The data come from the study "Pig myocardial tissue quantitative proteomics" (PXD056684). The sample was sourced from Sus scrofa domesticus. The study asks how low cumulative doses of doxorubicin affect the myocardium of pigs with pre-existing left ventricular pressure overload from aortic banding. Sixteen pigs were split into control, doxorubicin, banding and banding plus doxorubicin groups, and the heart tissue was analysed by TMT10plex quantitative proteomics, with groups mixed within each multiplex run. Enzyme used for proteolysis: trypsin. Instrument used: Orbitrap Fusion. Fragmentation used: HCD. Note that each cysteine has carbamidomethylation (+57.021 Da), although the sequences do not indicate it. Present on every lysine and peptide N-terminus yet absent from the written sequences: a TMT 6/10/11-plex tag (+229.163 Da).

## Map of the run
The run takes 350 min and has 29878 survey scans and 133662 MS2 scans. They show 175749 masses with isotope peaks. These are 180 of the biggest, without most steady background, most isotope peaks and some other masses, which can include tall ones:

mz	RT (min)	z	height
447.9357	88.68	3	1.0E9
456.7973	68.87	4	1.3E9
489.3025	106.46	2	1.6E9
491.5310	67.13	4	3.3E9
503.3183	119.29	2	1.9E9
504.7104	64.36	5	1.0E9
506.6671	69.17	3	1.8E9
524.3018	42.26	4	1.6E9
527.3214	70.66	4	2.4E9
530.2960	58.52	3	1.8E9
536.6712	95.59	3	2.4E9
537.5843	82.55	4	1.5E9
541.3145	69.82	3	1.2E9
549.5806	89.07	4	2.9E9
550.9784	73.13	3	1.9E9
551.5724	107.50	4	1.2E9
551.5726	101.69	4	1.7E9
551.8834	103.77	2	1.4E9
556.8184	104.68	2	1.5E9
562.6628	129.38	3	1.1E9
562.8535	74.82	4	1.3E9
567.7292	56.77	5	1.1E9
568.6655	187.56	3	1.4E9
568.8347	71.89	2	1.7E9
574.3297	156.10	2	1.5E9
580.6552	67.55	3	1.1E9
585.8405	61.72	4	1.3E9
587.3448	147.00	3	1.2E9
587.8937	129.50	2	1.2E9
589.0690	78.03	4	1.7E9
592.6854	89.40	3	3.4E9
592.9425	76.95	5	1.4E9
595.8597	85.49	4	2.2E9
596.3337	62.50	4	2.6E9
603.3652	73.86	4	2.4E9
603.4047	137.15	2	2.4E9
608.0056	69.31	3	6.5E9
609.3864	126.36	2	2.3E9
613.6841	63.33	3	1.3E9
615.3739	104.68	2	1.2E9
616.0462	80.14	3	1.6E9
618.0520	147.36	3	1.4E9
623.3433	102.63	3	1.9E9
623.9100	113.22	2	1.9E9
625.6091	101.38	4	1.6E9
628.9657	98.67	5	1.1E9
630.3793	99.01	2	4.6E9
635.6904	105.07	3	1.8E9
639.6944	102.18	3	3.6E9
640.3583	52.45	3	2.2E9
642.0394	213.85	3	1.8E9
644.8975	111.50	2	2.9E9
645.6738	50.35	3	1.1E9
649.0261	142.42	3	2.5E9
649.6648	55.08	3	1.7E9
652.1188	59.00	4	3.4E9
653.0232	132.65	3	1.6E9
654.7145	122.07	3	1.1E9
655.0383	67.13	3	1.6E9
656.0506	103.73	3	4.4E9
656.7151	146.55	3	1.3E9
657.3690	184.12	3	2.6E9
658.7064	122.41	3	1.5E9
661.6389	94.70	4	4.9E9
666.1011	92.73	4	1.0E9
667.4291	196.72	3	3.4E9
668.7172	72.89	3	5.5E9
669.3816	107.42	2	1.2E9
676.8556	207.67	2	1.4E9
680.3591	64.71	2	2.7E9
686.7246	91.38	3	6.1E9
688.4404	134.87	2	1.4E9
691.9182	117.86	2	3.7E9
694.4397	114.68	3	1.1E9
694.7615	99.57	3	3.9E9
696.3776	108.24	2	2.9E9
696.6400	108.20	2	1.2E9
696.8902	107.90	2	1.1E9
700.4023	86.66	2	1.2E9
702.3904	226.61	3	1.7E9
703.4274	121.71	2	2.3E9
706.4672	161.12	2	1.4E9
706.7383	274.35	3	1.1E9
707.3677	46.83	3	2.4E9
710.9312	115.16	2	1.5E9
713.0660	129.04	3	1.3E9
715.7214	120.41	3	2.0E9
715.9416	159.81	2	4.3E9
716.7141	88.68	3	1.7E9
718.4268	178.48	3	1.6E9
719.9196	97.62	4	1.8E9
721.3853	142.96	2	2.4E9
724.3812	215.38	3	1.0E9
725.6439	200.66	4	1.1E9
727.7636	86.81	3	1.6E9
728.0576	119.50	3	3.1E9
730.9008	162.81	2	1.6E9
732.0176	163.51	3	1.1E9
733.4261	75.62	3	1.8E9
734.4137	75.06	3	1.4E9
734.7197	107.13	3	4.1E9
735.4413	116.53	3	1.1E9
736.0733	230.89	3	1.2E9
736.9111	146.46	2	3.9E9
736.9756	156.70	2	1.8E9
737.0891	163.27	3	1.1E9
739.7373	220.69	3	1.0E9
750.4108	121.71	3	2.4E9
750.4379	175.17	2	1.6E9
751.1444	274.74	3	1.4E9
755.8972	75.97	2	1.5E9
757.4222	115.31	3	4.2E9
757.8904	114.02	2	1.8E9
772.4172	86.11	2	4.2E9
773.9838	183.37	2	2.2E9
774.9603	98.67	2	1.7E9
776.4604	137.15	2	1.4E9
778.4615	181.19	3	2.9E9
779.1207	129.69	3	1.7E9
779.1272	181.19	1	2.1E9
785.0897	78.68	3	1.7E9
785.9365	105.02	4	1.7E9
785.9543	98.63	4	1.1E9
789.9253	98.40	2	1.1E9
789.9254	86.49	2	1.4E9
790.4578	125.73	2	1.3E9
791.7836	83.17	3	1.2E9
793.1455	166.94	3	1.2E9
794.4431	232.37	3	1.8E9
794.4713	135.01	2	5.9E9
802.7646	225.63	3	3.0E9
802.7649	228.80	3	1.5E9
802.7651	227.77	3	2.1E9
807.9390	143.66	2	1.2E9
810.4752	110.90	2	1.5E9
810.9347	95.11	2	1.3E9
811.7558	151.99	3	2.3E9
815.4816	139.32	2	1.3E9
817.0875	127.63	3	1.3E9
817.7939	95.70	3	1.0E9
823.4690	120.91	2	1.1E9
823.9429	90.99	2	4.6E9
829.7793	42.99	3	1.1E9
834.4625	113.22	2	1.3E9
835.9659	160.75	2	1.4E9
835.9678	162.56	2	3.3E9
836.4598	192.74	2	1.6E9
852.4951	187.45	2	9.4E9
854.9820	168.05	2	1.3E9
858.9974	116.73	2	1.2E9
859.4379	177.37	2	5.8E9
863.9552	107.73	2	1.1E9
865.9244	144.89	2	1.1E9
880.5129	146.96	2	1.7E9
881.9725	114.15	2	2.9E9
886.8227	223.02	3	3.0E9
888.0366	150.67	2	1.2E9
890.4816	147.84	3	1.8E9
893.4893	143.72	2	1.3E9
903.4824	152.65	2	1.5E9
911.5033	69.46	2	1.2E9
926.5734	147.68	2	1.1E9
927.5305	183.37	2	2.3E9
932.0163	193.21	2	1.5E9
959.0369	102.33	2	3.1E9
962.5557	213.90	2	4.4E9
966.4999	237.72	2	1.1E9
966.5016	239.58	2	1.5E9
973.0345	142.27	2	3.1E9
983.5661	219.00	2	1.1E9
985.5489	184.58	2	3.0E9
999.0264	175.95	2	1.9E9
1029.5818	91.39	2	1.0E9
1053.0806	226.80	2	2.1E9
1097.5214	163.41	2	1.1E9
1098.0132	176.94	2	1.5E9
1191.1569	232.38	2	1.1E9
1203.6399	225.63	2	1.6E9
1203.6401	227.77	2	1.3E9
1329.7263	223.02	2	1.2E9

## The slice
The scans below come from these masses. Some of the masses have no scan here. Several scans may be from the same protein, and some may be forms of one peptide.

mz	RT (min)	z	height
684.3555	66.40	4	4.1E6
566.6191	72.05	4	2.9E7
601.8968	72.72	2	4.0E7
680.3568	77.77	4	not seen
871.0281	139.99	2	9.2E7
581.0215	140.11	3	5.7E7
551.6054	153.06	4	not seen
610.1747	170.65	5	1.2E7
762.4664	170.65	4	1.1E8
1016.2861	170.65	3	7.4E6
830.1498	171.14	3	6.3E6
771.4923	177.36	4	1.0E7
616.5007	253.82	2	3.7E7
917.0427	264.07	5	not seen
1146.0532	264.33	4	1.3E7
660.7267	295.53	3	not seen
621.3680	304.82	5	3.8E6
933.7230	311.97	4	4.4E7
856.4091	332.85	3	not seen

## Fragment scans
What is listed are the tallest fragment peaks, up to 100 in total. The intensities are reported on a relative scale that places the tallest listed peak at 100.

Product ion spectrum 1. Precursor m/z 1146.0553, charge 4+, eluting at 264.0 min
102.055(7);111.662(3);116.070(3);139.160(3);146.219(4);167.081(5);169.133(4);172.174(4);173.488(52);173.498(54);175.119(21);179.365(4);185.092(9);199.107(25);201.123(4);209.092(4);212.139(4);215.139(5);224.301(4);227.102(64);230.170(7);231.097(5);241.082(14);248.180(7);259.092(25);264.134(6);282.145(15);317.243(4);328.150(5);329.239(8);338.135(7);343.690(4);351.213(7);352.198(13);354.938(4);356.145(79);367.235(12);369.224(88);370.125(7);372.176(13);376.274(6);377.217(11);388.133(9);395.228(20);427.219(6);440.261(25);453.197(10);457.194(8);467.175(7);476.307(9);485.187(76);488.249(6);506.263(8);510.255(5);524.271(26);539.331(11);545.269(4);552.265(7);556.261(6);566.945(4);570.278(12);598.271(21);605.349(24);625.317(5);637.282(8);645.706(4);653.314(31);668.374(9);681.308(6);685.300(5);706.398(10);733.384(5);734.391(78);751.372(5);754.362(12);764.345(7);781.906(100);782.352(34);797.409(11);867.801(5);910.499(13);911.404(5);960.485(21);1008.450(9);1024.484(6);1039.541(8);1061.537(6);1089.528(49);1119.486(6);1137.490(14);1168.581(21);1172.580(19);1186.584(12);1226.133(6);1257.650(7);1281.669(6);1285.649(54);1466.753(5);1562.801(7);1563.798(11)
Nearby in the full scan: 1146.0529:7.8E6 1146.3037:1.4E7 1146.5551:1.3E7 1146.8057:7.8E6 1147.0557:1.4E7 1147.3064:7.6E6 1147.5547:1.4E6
Sequence: VFEEPEEPVPEEEIPEEPPSIEEEPPSIEEIEEVAPPR
Match probability: 99%
From: Titin (A0A480SN35)
Marked peaks: 781.91 [y14²⁺], 369.22 [y3], 356.15 [internal-EEP], 734.39 [b4], 485.19 [internal-EEPE], 1285.65 [b9], 1089.53 [b7], 653.31 [internal-PPSIEE], 524.27 [internal-PPSIE], 440.26 [y4], 605.35 [b3], 960.49 [b6], 598.27 [internal-PEEEI], 175.12 [y1], 1168.58 [y10], 395.23 [internal-PPSI], 1172.58 [y21²⁺], 282.15 [internal-PPS], 372.18 [internal-EEI], 910.50 [y8], 352.20 [y3-NH3], 1186.58 [b8], 539.33 [y5], 797.41 [y7], 1563.80 [y14 iso1], 453.20 [internal-PEEP], 706.40 [a4], 476.31 [b2], 668.37 [y6], 388.13 [internal-EEE], 637.28 [internal-PEEPPS], 1039.54 [y9], 329.24 [b1], 1257.65 [a9], 370.13 [internal-EEE-H2O], 1562.80 [y14], 351.21 [y3-H2O], 230.17 [intact tag], 338.14 [internal-EEP-H2O], 552.27 [internal-PEEPV], 102.06 [imm E], 427.22 [internal-PSIE], 556.26 [internal-PSIEE], 681.31 [internal-PVPEEE], 1281.67 [y11], 1061.54 [a7], 264.13 [internal-PPS-H2O], 733.38 [y13²⁺], 685.30 [internal-PSIEEE]

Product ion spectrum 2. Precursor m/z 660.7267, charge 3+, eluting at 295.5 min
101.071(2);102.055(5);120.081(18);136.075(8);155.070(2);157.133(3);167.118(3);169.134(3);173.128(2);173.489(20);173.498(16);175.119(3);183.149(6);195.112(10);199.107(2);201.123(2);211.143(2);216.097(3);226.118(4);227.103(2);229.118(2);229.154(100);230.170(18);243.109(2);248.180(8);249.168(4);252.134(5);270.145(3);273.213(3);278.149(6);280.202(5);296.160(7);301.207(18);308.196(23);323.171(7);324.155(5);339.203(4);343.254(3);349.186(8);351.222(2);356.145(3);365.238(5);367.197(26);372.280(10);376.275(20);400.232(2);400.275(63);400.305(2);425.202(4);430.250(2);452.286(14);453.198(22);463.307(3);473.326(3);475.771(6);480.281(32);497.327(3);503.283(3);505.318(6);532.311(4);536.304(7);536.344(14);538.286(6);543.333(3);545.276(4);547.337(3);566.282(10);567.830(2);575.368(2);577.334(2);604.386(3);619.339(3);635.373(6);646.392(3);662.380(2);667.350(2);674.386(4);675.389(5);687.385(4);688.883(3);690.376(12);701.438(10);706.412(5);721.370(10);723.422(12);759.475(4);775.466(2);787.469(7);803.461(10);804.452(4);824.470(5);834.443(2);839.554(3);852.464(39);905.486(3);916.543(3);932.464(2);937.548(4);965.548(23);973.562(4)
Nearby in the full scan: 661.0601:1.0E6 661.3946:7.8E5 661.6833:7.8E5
Sequence: AVPPEEIPPTAIPPIPL
Match probability: 99%
From: Titin (A0A480SN35)
Marked peaks: 229.15 [y2], 400.28 [b2], 852.46 [b6], 480.28 [internal-PPTAI], 367.20 [internal-PPTA], 308.20 [internal-IPP], 965.55 [b7], 453.20 [internal-PPEE], 230.17 [intact tag], 301.21 [b1], 536.34 [y5], 723.42 [b5], 372.28 [a2], 566.28 [internal-PPEEI], 296.16 [internal-PPT], 278.15 [internal-PPT-H2O], 824.47 [a6], 324.16 [internal-PPE], 102.06 [imm E], 252.13 [internal-PTA-H2O], 937.55 [a7], 273.21 [a1], 356.15 [internal-PEE], 270.15 [internal-PTA], 497.33 [b3], 577.33 [internal-PPTAIP], 211.14 [y2-H2O]

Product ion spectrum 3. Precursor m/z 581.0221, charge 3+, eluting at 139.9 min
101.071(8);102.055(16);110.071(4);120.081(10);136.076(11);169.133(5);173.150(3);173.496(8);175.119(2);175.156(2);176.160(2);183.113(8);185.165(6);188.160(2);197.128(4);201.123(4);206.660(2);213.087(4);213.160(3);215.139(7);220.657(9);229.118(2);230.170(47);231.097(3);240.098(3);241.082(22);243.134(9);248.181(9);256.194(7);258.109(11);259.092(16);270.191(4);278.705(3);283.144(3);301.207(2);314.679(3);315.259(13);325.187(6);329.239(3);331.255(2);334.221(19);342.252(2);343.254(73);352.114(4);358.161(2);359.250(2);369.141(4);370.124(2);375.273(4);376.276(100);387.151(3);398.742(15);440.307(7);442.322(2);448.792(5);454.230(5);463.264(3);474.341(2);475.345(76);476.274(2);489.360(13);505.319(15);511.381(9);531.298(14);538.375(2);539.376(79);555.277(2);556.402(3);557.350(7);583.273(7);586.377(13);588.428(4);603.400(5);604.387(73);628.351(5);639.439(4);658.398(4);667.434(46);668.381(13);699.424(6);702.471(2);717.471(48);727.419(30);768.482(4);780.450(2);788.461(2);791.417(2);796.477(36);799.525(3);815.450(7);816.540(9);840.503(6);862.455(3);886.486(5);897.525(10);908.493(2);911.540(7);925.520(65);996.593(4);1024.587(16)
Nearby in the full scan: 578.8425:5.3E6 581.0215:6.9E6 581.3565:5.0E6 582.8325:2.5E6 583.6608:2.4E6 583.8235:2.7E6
Sequence: IPVQEEVIEVK
Match probability: 99%
From: Titin (A0A480SN35)
Marked peaks: 376.28 [y1], 539.38 [b3], 475.35 [y2], 604.39 [y3], 343.25 [b1], 925.52 [b6], 717.47 [y4], 230.17 [intact tag], 667.43 [b4], 796.48 [b5], 241.08 [internal-EE-H2O], 1024.59 [b7], 259.09 [internal-EE], 102.06 [imm E], 586.38 [y3-H2O], 315.26 [a1], 258.11 [internal-QE], 897.53 [a6], 816.54 [y5], 511.38 [a3], 243.13 [internal-IE], 101.07 [imm Q], 215.14 [internal-IE-CO], 440.31 [b2], 583.27 [internal-PVQEE], 325.19 [internal-PVQ], 185.17 [internal-VI-CO], 169.13 [internal-PV-CO], 454.23 [internal-PVQE], 768.48 [a5], 197.13 [internal-PV], 201.12 [internal-EV-CO], 639.44 [a4], 996.59 [a7], 369.14 [internal-QEE-H2O], 387.15 [internal-QEE], 231.10 [internal-EE-CO], 213.16 [internal-VI], 240.10 [internal-QE-H2O], 229.12 [internal-EV], 908.49 [b6-NH3], 359.25 [y1-NH3], 358.16 [internal-EEV]

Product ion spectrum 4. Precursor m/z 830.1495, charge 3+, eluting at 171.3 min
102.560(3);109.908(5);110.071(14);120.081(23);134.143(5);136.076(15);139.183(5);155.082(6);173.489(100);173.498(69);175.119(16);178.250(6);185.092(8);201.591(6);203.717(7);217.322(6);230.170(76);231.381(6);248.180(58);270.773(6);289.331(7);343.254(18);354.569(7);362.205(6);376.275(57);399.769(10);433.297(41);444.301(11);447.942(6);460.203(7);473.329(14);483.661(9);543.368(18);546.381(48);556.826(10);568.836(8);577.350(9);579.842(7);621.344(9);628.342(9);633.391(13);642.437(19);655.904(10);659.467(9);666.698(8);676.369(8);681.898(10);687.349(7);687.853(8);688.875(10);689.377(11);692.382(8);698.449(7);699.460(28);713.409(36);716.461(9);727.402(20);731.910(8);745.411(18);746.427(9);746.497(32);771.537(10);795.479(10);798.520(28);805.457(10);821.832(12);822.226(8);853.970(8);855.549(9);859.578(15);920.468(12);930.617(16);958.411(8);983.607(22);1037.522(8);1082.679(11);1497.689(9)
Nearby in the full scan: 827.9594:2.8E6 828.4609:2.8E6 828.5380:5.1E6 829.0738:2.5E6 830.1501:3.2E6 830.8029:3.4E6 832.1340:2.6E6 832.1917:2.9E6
Sequence: none found

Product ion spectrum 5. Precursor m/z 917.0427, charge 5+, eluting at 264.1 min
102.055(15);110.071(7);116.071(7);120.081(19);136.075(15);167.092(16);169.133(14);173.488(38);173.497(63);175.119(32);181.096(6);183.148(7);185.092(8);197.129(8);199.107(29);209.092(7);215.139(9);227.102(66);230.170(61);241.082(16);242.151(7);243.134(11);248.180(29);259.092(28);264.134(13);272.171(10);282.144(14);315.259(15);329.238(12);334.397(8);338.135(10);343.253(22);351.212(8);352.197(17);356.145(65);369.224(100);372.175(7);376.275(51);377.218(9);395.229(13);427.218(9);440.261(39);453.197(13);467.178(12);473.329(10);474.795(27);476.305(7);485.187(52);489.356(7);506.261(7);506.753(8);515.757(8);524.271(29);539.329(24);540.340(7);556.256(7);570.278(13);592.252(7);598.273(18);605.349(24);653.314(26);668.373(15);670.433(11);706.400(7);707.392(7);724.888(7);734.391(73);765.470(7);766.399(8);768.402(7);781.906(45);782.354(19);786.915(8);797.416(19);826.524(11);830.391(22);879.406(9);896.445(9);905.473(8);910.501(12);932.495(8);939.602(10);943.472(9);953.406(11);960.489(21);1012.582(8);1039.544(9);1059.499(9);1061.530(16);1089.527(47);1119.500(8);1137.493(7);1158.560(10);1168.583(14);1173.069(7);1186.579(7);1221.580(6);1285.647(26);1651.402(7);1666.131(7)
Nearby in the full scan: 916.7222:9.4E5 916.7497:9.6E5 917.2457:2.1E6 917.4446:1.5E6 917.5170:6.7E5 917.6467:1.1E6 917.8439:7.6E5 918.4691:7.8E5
The same neutral mass as scan 1, in a different charge state and at about the same time. Recurring here: that scan's y4, y5, y6, y7, y8, y9, y10 and y14²⁺.
Sequence: VFEEPEEPVPEEEIPEEPPSIEEEPPSIEEIEEVAPPR
Match probability: 99%
From: Titin (A0A480SN35)
Marked peaks: 369.22 [y3], 734.39 [b4], 356.15 [internal-EEP], 230.17 [intact tag], 485.19 [internal-EEPE], 1089.53 [b7], 781.91 [y14²⁺], 440.26 [y4], 175.12 [y1], 524.27 [internal-PPSIE], 653.31 [internal-PPSIEE], 1285.65 [b9], 539.33 [y5], 605.35 [b3], 960.49 [b6], 797.42 [y7], 120.08 [imm F], 598.27 [internal-PEEEI], 352.20 [y3-NH3], 1061.53 [a7], 102.06 [imm E], 668.37 [y6], 1168.58 [y10], 282.14 [internal-PPS], 264.13 [internal-PPS-H2O], 395.23 [internal-PPSI], 453.20 [internal-PEEP], 329.24 [b1], 910.50 [y8], 338.14 [internal-EEP-H2O], 272.17 [y2], 427.22 [internal-PSIE], 1039.54 [y9], 351.21 [y3-H2O], 932.50 [a6], 476.31 [b2], 372.18 [internal-EEI], 706.40 [a4], 1186.58 [b8]

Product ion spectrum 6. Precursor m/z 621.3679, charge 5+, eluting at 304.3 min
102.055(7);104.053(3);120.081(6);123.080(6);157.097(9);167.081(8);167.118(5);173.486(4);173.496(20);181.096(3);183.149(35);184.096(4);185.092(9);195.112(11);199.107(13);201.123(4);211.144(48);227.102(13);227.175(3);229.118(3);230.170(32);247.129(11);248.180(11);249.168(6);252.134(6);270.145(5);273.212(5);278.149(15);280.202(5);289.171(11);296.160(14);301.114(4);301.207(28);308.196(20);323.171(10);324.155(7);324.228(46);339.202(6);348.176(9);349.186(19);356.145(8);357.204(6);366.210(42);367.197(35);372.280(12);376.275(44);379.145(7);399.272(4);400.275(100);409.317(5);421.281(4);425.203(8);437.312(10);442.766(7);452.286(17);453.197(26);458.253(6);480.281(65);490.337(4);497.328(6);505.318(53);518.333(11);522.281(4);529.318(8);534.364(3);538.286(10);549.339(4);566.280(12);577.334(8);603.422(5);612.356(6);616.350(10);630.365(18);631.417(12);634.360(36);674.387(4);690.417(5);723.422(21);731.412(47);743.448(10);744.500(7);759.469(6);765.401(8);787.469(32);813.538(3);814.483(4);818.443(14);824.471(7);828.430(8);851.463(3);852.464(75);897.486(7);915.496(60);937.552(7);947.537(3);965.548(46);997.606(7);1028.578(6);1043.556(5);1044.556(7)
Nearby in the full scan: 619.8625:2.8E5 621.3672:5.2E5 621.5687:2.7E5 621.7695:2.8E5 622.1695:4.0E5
Relative to scan 2, this peptide measures about 1122.64 Da heavier. The peaks in common include that scan's b1, b2, b3, b5, b6 and b7.
Sequence: AVPPEEIPPTAIPPIPLLLPSPEEK
Match probability: 99%
From: Titin (A0A480SN35)
Marked peaks: 400.28 [b2], 852.46 [b6], 480.28 [internal-PPTAI], 915.50 [y6], 505.32 [y2], 211.14 [internal-IP], 731.41 [y4], 965.55 [b7], 324.23 [internal-IPL], 376.28 [y1], 366.21 [y4²⁺], 634.36 [y3], 367.20 [internal-PPTA], 183.15 [internal-IP-CO], 230.17 [intact tag], 301.21 [b1], 453.20 [internal-PPEE], 723.42 [b5], 308.20 [internal-IPP], 278.15 [internal-PPT-H2O], 818.44 [y5], 296.16 [internal-PPT], 199.11 [internal-PT], 227.10 [internal-PE], 372.28 [a2], 566.28 [internal-PPEEI], 631.42 [internal-PPIPLL], 195.11 [internal-PP], 518.33 [internal-PPIPL], 616.35 [y3-H2O], 437.31 [internal-IPLL], 157.10 [internal-PS-CO], 185.09 [internal-PS], 356.15 [internal-PEE], 577.33 [internal-PPTAIP], 167.08 [internal-PS-H2O], 824.47 [a6], 937.55 [a7], 897.49 [y6-H2O], 102.06 [imm E], 324.16 [internal-PPE], 357.20 [y4-H2O²⁺], 497.33 [b3], 458.25 [y6²⁺], 252.13 [internal-PTA-H2O], 1028.58 [y7], 167.12 [internal-PP-CO], 270.15 [internal-PTA], 273.21 [a1], 421.28 [internal-IPPI], 947.54 [b7-H2O], 181.10 [internal-PT-H2O], 227.18 [internal-LL], 534.36 [internal-PIPLL]

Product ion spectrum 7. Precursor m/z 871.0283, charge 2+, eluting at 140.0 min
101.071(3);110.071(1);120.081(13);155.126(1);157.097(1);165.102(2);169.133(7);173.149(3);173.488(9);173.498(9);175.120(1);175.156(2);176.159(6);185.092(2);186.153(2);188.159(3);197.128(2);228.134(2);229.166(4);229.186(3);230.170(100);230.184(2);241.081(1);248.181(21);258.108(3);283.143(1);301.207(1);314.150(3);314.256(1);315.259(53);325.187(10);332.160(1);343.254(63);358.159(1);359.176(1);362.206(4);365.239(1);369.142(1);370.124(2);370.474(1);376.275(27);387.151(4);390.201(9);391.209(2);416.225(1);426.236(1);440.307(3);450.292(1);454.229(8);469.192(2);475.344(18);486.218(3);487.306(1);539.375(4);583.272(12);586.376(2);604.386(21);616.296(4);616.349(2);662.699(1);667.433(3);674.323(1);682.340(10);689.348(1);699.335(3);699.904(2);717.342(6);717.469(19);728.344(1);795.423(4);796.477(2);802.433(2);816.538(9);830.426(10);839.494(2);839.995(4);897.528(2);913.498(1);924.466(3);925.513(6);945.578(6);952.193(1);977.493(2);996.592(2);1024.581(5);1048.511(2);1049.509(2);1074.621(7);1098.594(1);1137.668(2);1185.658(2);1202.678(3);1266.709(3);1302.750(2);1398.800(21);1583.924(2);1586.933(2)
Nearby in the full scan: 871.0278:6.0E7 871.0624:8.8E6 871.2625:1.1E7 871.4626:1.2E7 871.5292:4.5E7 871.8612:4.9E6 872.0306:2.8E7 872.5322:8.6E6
Same neutral mass as scan 3, at another charge and at about the same time. Recurring here: that scan's b5, b6, b7, y1, y2, y3, y4 and y5.
Sequence: IPVQEEVIEVK
Match probability: 99%
From: Titin (A0A480SN35)
Marked peaks: 230.17 [intact tag], 343.25 [b1], 315.26 [a1], 376.28 [y1], 1398.80 [y10], 604.39 [y3], 717.47 [y4], 475.34 [y2], 583.27 [internal-PVQEE], 325.19 [internal-PVQ], 682.34 [internal-PVQEEV], 816.54 [y5], 454.23 [internal-PVQE], 1074.62 [y7], 169.13 [internal-PV-CO], 925.51 [b6], 945.58 [y6], 1024.58 [b7], 539.38 [b3], 387.15 [internal-QEE], 440.31 [b2], 258.11 [internal-QE], 667.43 [b4], 1266.71 [b9], 486.22 [internal-VQEE], 1202.68 [y8], 101.07 [imm Q], 1137.67 [b8], 796.48 [b5], 1185.66 [y8-NH3], 197.13 [internal-PV], 699.90 [y10²⁺], 897.53 [a6], 228.13 [internal-VQ], 996.59 [a7], 586.38 [y3-H2O], 358.16 [internal-EEV], 369.14 [internal-QEE-H2O]

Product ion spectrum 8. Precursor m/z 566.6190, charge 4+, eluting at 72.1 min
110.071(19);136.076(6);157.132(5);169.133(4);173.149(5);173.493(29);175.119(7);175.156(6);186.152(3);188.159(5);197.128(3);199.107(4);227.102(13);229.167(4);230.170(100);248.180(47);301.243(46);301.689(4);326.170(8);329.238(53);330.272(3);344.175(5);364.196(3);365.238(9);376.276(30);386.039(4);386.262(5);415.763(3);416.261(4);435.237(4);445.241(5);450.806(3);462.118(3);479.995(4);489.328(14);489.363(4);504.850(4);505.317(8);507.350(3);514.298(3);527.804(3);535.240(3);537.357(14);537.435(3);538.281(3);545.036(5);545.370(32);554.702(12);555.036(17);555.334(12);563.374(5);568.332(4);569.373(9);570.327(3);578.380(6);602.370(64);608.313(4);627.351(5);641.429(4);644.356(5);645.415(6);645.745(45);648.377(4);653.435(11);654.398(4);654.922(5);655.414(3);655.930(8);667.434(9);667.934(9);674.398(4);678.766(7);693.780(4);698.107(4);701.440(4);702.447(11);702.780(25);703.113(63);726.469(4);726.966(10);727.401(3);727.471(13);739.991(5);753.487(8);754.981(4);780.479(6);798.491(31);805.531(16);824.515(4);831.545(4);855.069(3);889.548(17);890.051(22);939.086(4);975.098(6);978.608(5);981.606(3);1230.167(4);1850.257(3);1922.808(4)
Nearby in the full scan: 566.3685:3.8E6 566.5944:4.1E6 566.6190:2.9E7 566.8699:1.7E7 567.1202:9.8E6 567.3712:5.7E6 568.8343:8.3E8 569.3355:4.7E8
Sequence: VPEVPKKPVPEK
Match probability: 99%
From: Titin (A0A480SN35)
Marked peaks: 230.17 [intact tag], 602.37 [y3], 329.24 [b1], 301.24 [a1], 645.75 [y11³⁺], 798.49 [y5], 376.28 [y1], 555.04 [b9³⁺ iso1], 805.53 [y8²⁺], 489.33 [b7³⁺], 537.36 [y8³⁺], 555.33 [b3], 554.70 [b9³⁺], 569.37 [y6-H2O²⁺], 505.32 [y2], 326.17 [internal-PEV], 578.38 [y6²⁺], 780.48 [y5-H2O], 654.40 [b4], 701.44 [y4], 301.69 [y3²⁺], 831.55 [b9²⁺], 855.07 [y9²⁺]

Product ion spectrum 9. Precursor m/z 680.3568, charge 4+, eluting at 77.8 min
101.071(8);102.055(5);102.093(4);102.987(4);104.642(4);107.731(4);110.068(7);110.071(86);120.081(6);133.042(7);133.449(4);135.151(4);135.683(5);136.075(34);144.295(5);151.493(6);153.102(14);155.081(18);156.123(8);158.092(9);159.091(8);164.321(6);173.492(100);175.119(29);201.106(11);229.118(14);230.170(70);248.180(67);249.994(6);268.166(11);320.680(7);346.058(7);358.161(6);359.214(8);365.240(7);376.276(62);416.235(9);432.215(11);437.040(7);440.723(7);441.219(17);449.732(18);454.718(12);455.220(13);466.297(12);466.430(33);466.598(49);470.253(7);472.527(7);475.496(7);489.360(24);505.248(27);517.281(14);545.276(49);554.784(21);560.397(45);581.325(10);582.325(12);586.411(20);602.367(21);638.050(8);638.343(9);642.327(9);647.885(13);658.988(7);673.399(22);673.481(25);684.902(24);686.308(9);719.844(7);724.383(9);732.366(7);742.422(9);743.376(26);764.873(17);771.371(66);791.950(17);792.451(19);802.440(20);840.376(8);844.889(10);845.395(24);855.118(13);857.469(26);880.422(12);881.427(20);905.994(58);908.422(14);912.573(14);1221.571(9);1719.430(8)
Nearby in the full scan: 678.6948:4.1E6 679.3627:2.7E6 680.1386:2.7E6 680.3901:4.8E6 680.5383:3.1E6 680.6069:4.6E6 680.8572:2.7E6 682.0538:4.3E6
Sequence: EGEPEHPMVDNWRPTQPLK
Match probability: 99%
From: Carbonic anhydrase (CA2, A0A8D0JUY7)
Marked peaks: 110.07 [imm H], 230.17 [intact tag], 771.37 [b5], 376.28 [y1], 905.99 [y13²⁺], 545.28 [b3], 857.47 [y12²⁺], 743.38 [a5], 489.36 [y2], 684.90 [y9²⁺], 586.41 [y3], 792.45 [y11²⁺ iso1], 791.95 [y11²⁺], 908.42 [b6], 912.57 [y6], 517.28 [a3], 455.22 [b6²⁺ iso1], 454.72 [b6²⁺], 416.24 [b2], 642.33 [b4], 742.42 [y10²⁺], 359.21 [b1], 159.09 [imm W], 101.07 [imm Q], 102.06 [imm E]

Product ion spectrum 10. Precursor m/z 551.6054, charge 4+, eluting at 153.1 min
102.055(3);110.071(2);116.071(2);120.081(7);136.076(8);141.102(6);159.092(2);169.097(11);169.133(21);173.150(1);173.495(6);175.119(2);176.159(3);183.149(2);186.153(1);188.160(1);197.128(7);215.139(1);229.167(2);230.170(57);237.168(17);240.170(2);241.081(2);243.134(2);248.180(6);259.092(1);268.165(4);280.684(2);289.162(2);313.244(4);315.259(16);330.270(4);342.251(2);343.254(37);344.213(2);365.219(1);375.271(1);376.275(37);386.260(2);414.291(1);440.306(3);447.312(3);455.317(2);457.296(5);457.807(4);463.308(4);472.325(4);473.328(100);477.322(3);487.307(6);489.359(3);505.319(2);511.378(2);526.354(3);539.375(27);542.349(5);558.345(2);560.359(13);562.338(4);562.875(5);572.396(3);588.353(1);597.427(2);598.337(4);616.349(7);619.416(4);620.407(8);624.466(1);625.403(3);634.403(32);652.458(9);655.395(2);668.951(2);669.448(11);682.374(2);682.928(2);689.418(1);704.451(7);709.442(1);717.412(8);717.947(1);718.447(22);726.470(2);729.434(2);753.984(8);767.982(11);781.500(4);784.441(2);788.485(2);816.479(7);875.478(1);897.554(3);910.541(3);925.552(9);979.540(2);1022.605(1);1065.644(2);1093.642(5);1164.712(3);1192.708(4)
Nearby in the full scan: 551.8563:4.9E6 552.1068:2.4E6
Sequence: IPVLEEKPAVPVPK
Match probability: 99%
From: Titin (A0A480SN35)
Marked peaks: 473.33 [y2], 230.17 [intact tag], 343.25 [b1], 376.28 [y1], 634.40 [b7²⁺], 539.38 [b3], 718.45 [b9²⁺], 169.13 [internal-PV-CO], 237.17 [y2²⁺], 315.26 [a1], 767.98 [b10²⁺], 669.45 [y4], 169.10 [internal-PA], 652.46 [b4], 925.55 [internal-PVLEEK], 197.13 [internal-PV], 616.35 [internal-EEK], 141.10 [internal-PA-CO], 487.31 [internal-EK], 268.17 [internal-PAV], 781.50 [b5], 598.34 [internal-EEK-H2O], 526.35 [internal-KPA], 102.06 [imm E], 572.40 [y3], 440.31 [b2], 910.54 [b6], 625.40 [b7-H2O²⁺], 655.40 [internal-EKPA], 682.93 [b8²⁺], 511.38 [a3], 243.13 [internal-LE], 729.43 [internal-LEEK], 241.08 [internal-EE-H2O], 455.32 [y2-H2O], 365.22 [internal-PAVP], 709.44 [b9-H2O²⁺], 259.09 [internal-EE], 624.47 [a4], 215.14 [internal-LE-CO]

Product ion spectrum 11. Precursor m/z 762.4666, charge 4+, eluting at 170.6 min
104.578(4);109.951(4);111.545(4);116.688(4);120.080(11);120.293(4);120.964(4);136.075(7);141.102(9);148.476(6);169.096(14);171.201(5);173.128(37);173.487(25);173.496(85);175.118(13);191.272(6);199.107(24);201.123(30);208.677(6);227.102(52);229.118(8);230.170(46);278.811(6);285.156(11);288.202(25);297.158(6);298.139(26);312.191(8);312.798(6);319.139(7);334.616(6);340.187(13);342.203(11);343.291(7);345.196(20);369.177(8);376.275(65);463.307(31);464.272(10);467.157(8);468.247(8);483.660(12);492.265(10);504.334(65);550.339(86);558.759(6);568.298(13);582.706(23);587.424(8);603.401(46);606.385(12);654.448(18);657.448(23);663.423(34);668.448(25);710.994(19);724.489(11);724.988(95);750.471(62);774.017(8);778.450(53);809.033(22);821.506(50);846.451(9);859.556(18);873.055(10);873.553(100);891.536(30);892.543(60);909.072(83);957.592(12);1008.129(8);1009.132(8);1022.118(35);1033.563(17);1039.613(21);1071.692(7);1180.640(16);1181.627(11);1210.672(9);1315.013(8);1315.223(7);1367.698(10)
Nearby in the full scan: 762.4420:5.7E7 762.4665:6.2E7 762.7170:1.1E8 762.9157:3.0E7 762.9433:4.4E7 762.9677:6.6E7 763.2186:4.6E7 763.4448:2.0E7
Sequence: KPLRPTALIPAEAPEIIDISSK
Match probability: 99%
From: Titin (A0A480SN35)
Marked peaks: 873.55 [b12²⁺], 724.99 [b9²⁺], 550.34 [y3], 909.07 [b13²⁺], 376.28 [y1], 778.45 [y5], 227.10 [internal-PE], 230.17 [intact tag], 173.13 [internal-IS-CO], 1022.12 [b15²⁺], 663.42 [y4], 463.31 [y2], 201.12 [internal-IS], 891.54 [y6], 298.14 [internal-PAE], 668.45 [b8²⁺], 199.11 [internal-PT], 582.71 [b12³⁺], 809.03 [b11²⁺], 169.10 [internal-PA], 340.19 [internal-PEI], 568.30 [internal-PEIID], 957.59 [b14²⁺], 606.39 [b13³⁺], 483.66 [b9³⁺], 342.20 [internal-IID], 141.10 [internal-PA-CO], 229.12 [internal-ID], 369.18 [internal-PAEA], 587.42 [b1]

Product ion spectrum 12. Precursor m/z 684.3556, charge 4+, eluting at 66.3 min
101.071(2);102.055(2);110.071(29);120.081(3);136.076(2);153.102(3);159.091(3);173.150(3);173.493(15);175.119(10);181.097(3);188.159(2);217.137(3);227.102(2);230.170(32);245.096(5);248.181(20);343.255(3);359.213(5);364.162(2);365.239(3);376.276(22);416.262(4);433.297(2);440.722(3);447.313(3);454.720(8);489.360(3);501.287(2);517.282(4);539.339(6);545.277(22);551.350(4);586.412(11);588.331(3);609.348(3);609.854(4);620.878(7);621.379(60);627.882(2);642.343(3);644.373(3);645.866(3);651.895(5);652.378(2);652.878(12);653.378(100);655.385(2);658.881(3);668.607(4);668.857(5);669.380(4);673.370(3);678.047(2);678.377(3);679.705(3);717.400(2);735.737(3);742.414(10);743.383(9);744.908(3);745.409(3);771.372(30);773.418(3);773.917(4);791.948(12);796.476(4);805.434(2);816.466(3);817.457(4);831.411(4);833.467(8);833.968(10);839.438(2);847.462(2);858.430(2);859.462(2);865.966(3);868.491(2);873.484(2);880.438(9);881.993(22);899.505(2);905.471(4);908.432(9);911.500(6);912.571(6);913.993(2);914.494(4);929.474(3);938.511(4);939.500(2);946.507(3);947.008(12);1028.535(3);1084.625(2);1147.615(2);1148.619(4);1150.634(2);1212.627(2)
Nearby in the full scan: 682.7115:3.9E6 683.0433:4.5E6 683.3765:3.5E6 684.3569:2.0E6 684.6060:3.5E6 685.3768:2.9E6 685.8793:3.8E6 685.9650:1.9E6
Relative to scan 9, this peptide measures about 16.00 Da heavier. Shared peaks include scan 9's b6, b6²⁺, y1, y2, y3, y6, y10²⁺ and y11²⁺. Moved by the same mass, divided by the ion's charge: that scan's y13²⁺ to 913.99.
Sequence: EGEPEHPM[+15.9949]VDNWRPTQPLK
Match probability: 99%
From: Carbonic anhydrase (CA2, A0A8D0JUY7)
Marked peaks: 230.17 [intact tag], 771.37 [b5], 110.07 [imm H], 376.28 [y1], 881.99 [y13-CH4SO²⁺], 545.28 [b3], 791.95 [y11²⁺], 586.41 [y3], 742.41 [y10²⁺], 908.43 [b6], 880.44 [a6], 454.72 [b6²⁺], 912.57 [y6], 359.21 [b1], 914.49 [y13²⁺ iso1], 517.28 [a3], 905.47 [y13-NH3²⁺], 489.36 [y2], 159.09 [imm W], 913.99 [y13²⁺], 101.07 [imm Q], 364.16 [internal-PEH], 102.06 [imm E], 627.88 [y8²⁺]

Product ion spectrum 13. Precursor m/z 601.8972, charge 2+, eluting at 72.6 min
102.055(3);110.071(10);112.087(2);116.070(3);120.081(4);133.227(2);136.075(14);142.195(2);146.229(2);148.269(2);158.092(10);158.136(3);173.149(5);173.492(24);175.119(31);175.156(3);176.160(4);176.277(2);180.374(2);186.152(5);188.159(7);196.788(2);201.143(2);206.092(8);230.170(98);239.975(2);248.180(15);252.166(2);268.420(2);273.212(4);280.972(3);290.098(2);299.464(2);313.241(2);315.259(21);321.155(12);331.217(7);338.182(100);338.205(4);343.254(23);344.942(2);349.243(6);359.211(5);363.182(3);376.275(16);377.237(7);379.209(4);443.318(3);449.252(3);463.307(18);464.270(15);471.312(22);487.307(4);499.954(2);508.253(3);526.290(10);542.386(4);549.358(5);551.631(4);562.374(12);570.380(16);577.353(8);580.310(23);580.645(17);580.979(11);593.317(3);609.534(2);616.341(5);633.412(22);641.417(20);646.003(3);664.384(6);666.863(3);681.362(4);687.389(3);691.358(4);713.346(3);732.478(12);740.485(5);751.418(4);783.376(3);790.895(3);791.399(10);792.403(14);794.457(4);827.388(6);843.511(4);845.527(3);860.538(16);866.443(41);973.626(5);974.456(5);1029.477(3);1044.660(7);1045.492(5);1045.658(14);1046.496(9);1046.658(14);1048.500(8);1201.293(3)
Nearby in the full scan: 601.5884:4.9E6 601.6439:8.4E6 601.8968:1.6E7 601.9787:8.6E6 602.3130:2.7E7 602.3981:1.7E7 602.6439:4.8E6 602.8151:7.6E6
Sequence: IQVAVSK
Match probability: 99%
From: Titin (A0A480SN35)
Marked peaks: 230.17 [intact tag], 343.25 [b1], 471.31 [b2], 633.41 [y4], 315.26 [a1], 641.42 [b4], 463.31 [y2], 570.38 [b3], 860.54 [y6], 376.28 [y1], 562.37 [y3], 732.48 [y5], 740.49 [b5], 843.51 [y6-NH3], 542.39 [a3], 443.32 [a2]
Likely also present: FSISSDYR, 2+, precursor 602.31. Ions: 175.12 [y1], 338.18 [y2], 464.27 [b2], 577.35 [b3], 664.38 [b4], 751.42 [b5], 827.39 [y7], 866.44 [b6]

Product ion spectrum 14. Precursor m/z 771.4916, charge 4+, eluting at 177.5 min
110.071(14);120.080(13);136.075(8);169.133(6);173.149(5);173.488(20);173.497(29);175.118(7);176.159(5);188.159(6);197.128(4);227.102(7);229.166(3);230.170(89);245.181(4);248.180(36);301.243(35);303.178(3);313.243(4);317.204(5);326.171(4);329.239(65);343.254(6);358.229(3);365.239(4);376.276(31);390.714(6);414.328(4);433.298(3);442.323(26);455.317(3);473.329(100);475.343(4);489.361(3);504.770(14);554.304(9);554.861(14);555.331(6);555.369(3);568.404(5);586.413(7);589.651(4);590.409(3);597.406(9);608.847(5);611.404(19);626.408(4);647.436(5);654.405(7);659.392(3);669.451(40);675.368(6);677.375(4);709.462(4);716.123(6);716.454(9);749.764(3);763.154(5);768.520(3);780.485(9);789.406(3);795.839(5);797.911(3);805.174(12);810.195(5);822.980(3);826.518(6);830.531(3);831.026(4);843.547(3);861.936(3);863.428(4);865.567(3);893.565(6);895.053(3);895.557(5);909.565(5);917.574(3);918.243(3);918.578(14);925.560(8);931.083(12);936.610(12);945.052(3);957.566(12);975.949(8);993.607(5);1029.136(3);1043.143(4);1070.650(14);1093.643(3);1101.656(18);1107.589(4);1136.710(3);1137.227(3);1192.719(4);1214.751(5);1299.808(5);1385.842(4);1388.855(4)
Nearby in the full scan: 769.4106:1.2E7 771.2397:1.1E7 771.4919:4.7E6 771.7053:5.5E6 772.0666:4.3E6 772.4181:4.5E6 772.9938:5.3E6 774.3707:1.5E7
Sequence: VPEVPKIPVLEEKPAVPVPK at M+1
Match probability: 99%
From: Titin (A0A480SN35)
Marked peaks: 473.33 [y2], 230.17 [intact tag], 329.24 [b1], 669.45 [y4], 301.24 [a1], 376.28 [y1], 611.40 [b7²⁺], 554.86 [b6²⁺], 918.58 [y19³⁺], 936.61 [y7], 931.08 [y13²⁺], 805.17 [b16³⁺], 716.45 [b13³⁺ iso1], 780.49 [internal-PEVPK], 925.56 [internal-PVLEEK], 654.41 [b4], 893.57 [internal-PEVPKI], 555.33 [b3], 716.12 [b13³⁺], 895.56 [b12²⁺ iso1], 647.44 [y8²⁺], 568.40 [internal-PKI], 810.20 [y16³⁺], 709.46 [b9²⁺], 326.17 [internal-PEV], 831.03 [b11²⁺ iso1], 626.41 [a4], 555.37 [y3-NH3], 895.05 [b12²⁺], 768.52 [y5], 830.53 [b11²⁺], 455.32 [y2-H2O]

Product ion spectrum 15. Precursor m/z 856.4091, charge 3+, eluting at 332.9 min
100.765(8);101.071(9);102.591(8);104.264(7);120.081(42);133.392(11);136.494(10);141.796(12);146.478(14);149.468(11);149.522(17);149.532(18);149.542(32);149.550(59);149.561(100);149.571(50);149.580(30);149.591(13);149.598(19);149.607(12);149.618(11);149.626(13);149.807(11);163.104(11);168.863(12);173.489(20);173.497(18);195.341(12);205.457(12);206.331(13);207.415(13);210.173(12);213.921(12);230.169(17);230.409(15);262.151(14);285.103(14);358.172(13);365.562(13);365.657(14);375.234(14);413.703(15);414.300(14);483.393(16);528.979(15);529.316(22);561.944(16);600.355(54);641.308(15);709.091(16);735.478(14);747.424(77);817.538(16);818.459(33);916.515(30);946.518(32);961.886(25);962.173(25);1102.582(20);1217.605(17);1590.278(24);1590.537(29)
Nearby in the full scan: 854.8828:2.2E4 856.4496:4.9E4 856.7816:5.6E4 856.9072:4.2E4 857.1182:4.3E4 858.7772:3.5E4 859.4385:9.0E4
Sequence: VAEFPHGYSSCAEVPRM[+15.9949]DLR at M+1
Match probability: 25%
From: Lactoperoxidase (PXDN, A0A8D1MJU8), if the peptide is right
Marked peaks: 120.08 [imm F], 529.32 [b3], 1102.58 [y9], 1217.61 [b9], 230.17 [intact tag]

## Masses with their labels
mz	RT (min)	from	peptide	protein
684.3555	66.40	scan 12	EGEPEHPM[+15.9949]VDNWRPTQPLK	CA2
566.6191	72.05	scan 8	VPEVPKKPVPEK	Titin (A0A480SN35)
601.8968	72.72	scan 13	IQVAVSK	Titin (A0A480SN35)
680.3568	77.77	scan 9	EGEPEHPMVDNWRPTQPLK	CA2
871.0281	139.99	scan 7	IPVQEEVIEVK	Titin (A0A480SN35)
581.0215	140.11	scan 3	IPVQEEVIEVK	Titin (A0A480SN35)
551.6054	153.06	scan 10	IPVLEEKPAVPVPK	Titin (A0A480SN35)
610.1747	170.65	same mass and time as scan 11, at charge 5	KPLRPTALIPAEAPEIIDISSK	Titin (A0A480SN35)
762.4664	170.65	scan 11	KPLRPTALIPAEAPEIIDISSK	Titin (A0A480SN35)
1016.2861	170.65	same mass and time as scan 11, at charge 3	KPLRPTALIPAEAPEIIDISSK	Titin (A0A480SN35)
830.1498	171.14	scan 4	unassigned	-
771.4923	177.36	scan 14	VPEVPKIPVLEEKPAVPVPK at M+1	Titin (A0A480SN35)
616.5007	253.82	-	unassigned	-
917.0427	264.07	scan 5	VFEEPEEPVPEEEIPEEPPSIEEEPPSIEEIEEVAPPR	Titin (A0A480SN35)
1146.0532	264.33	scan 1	VFEEPEEPVPEEEIPEEPPSIEEEPPSIEEIEEVAPPR	Titin (A0A480SN35)
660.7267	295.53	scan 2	AVPPEEIPPTAIPPIPL	Titin (A0A480SN35)
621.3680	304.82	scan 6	AVPPEEIPPTAIPPIPLLLPSPEEK	Titin (A0A480SN35)
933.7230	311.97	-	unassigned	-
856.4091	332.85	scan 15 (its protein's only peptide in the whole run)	VAEFPHGYSSCAEVPRM[+15.9949]DLR at M+1 (only a guess)	PXDN, if the peptide is right (rests on one peptide)

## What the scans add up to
- Scans 1, 2, 3, 5, 6, 7, 8, 10, 11, 13 and 14: 9 peptides of Titin (A0A480SN35). These scans cover residues 4418-4442, 4480-4501, 4689-4699, 4743-4749, 5207-5218, 5263-5300 and 5604-5623 of its 28113 residues.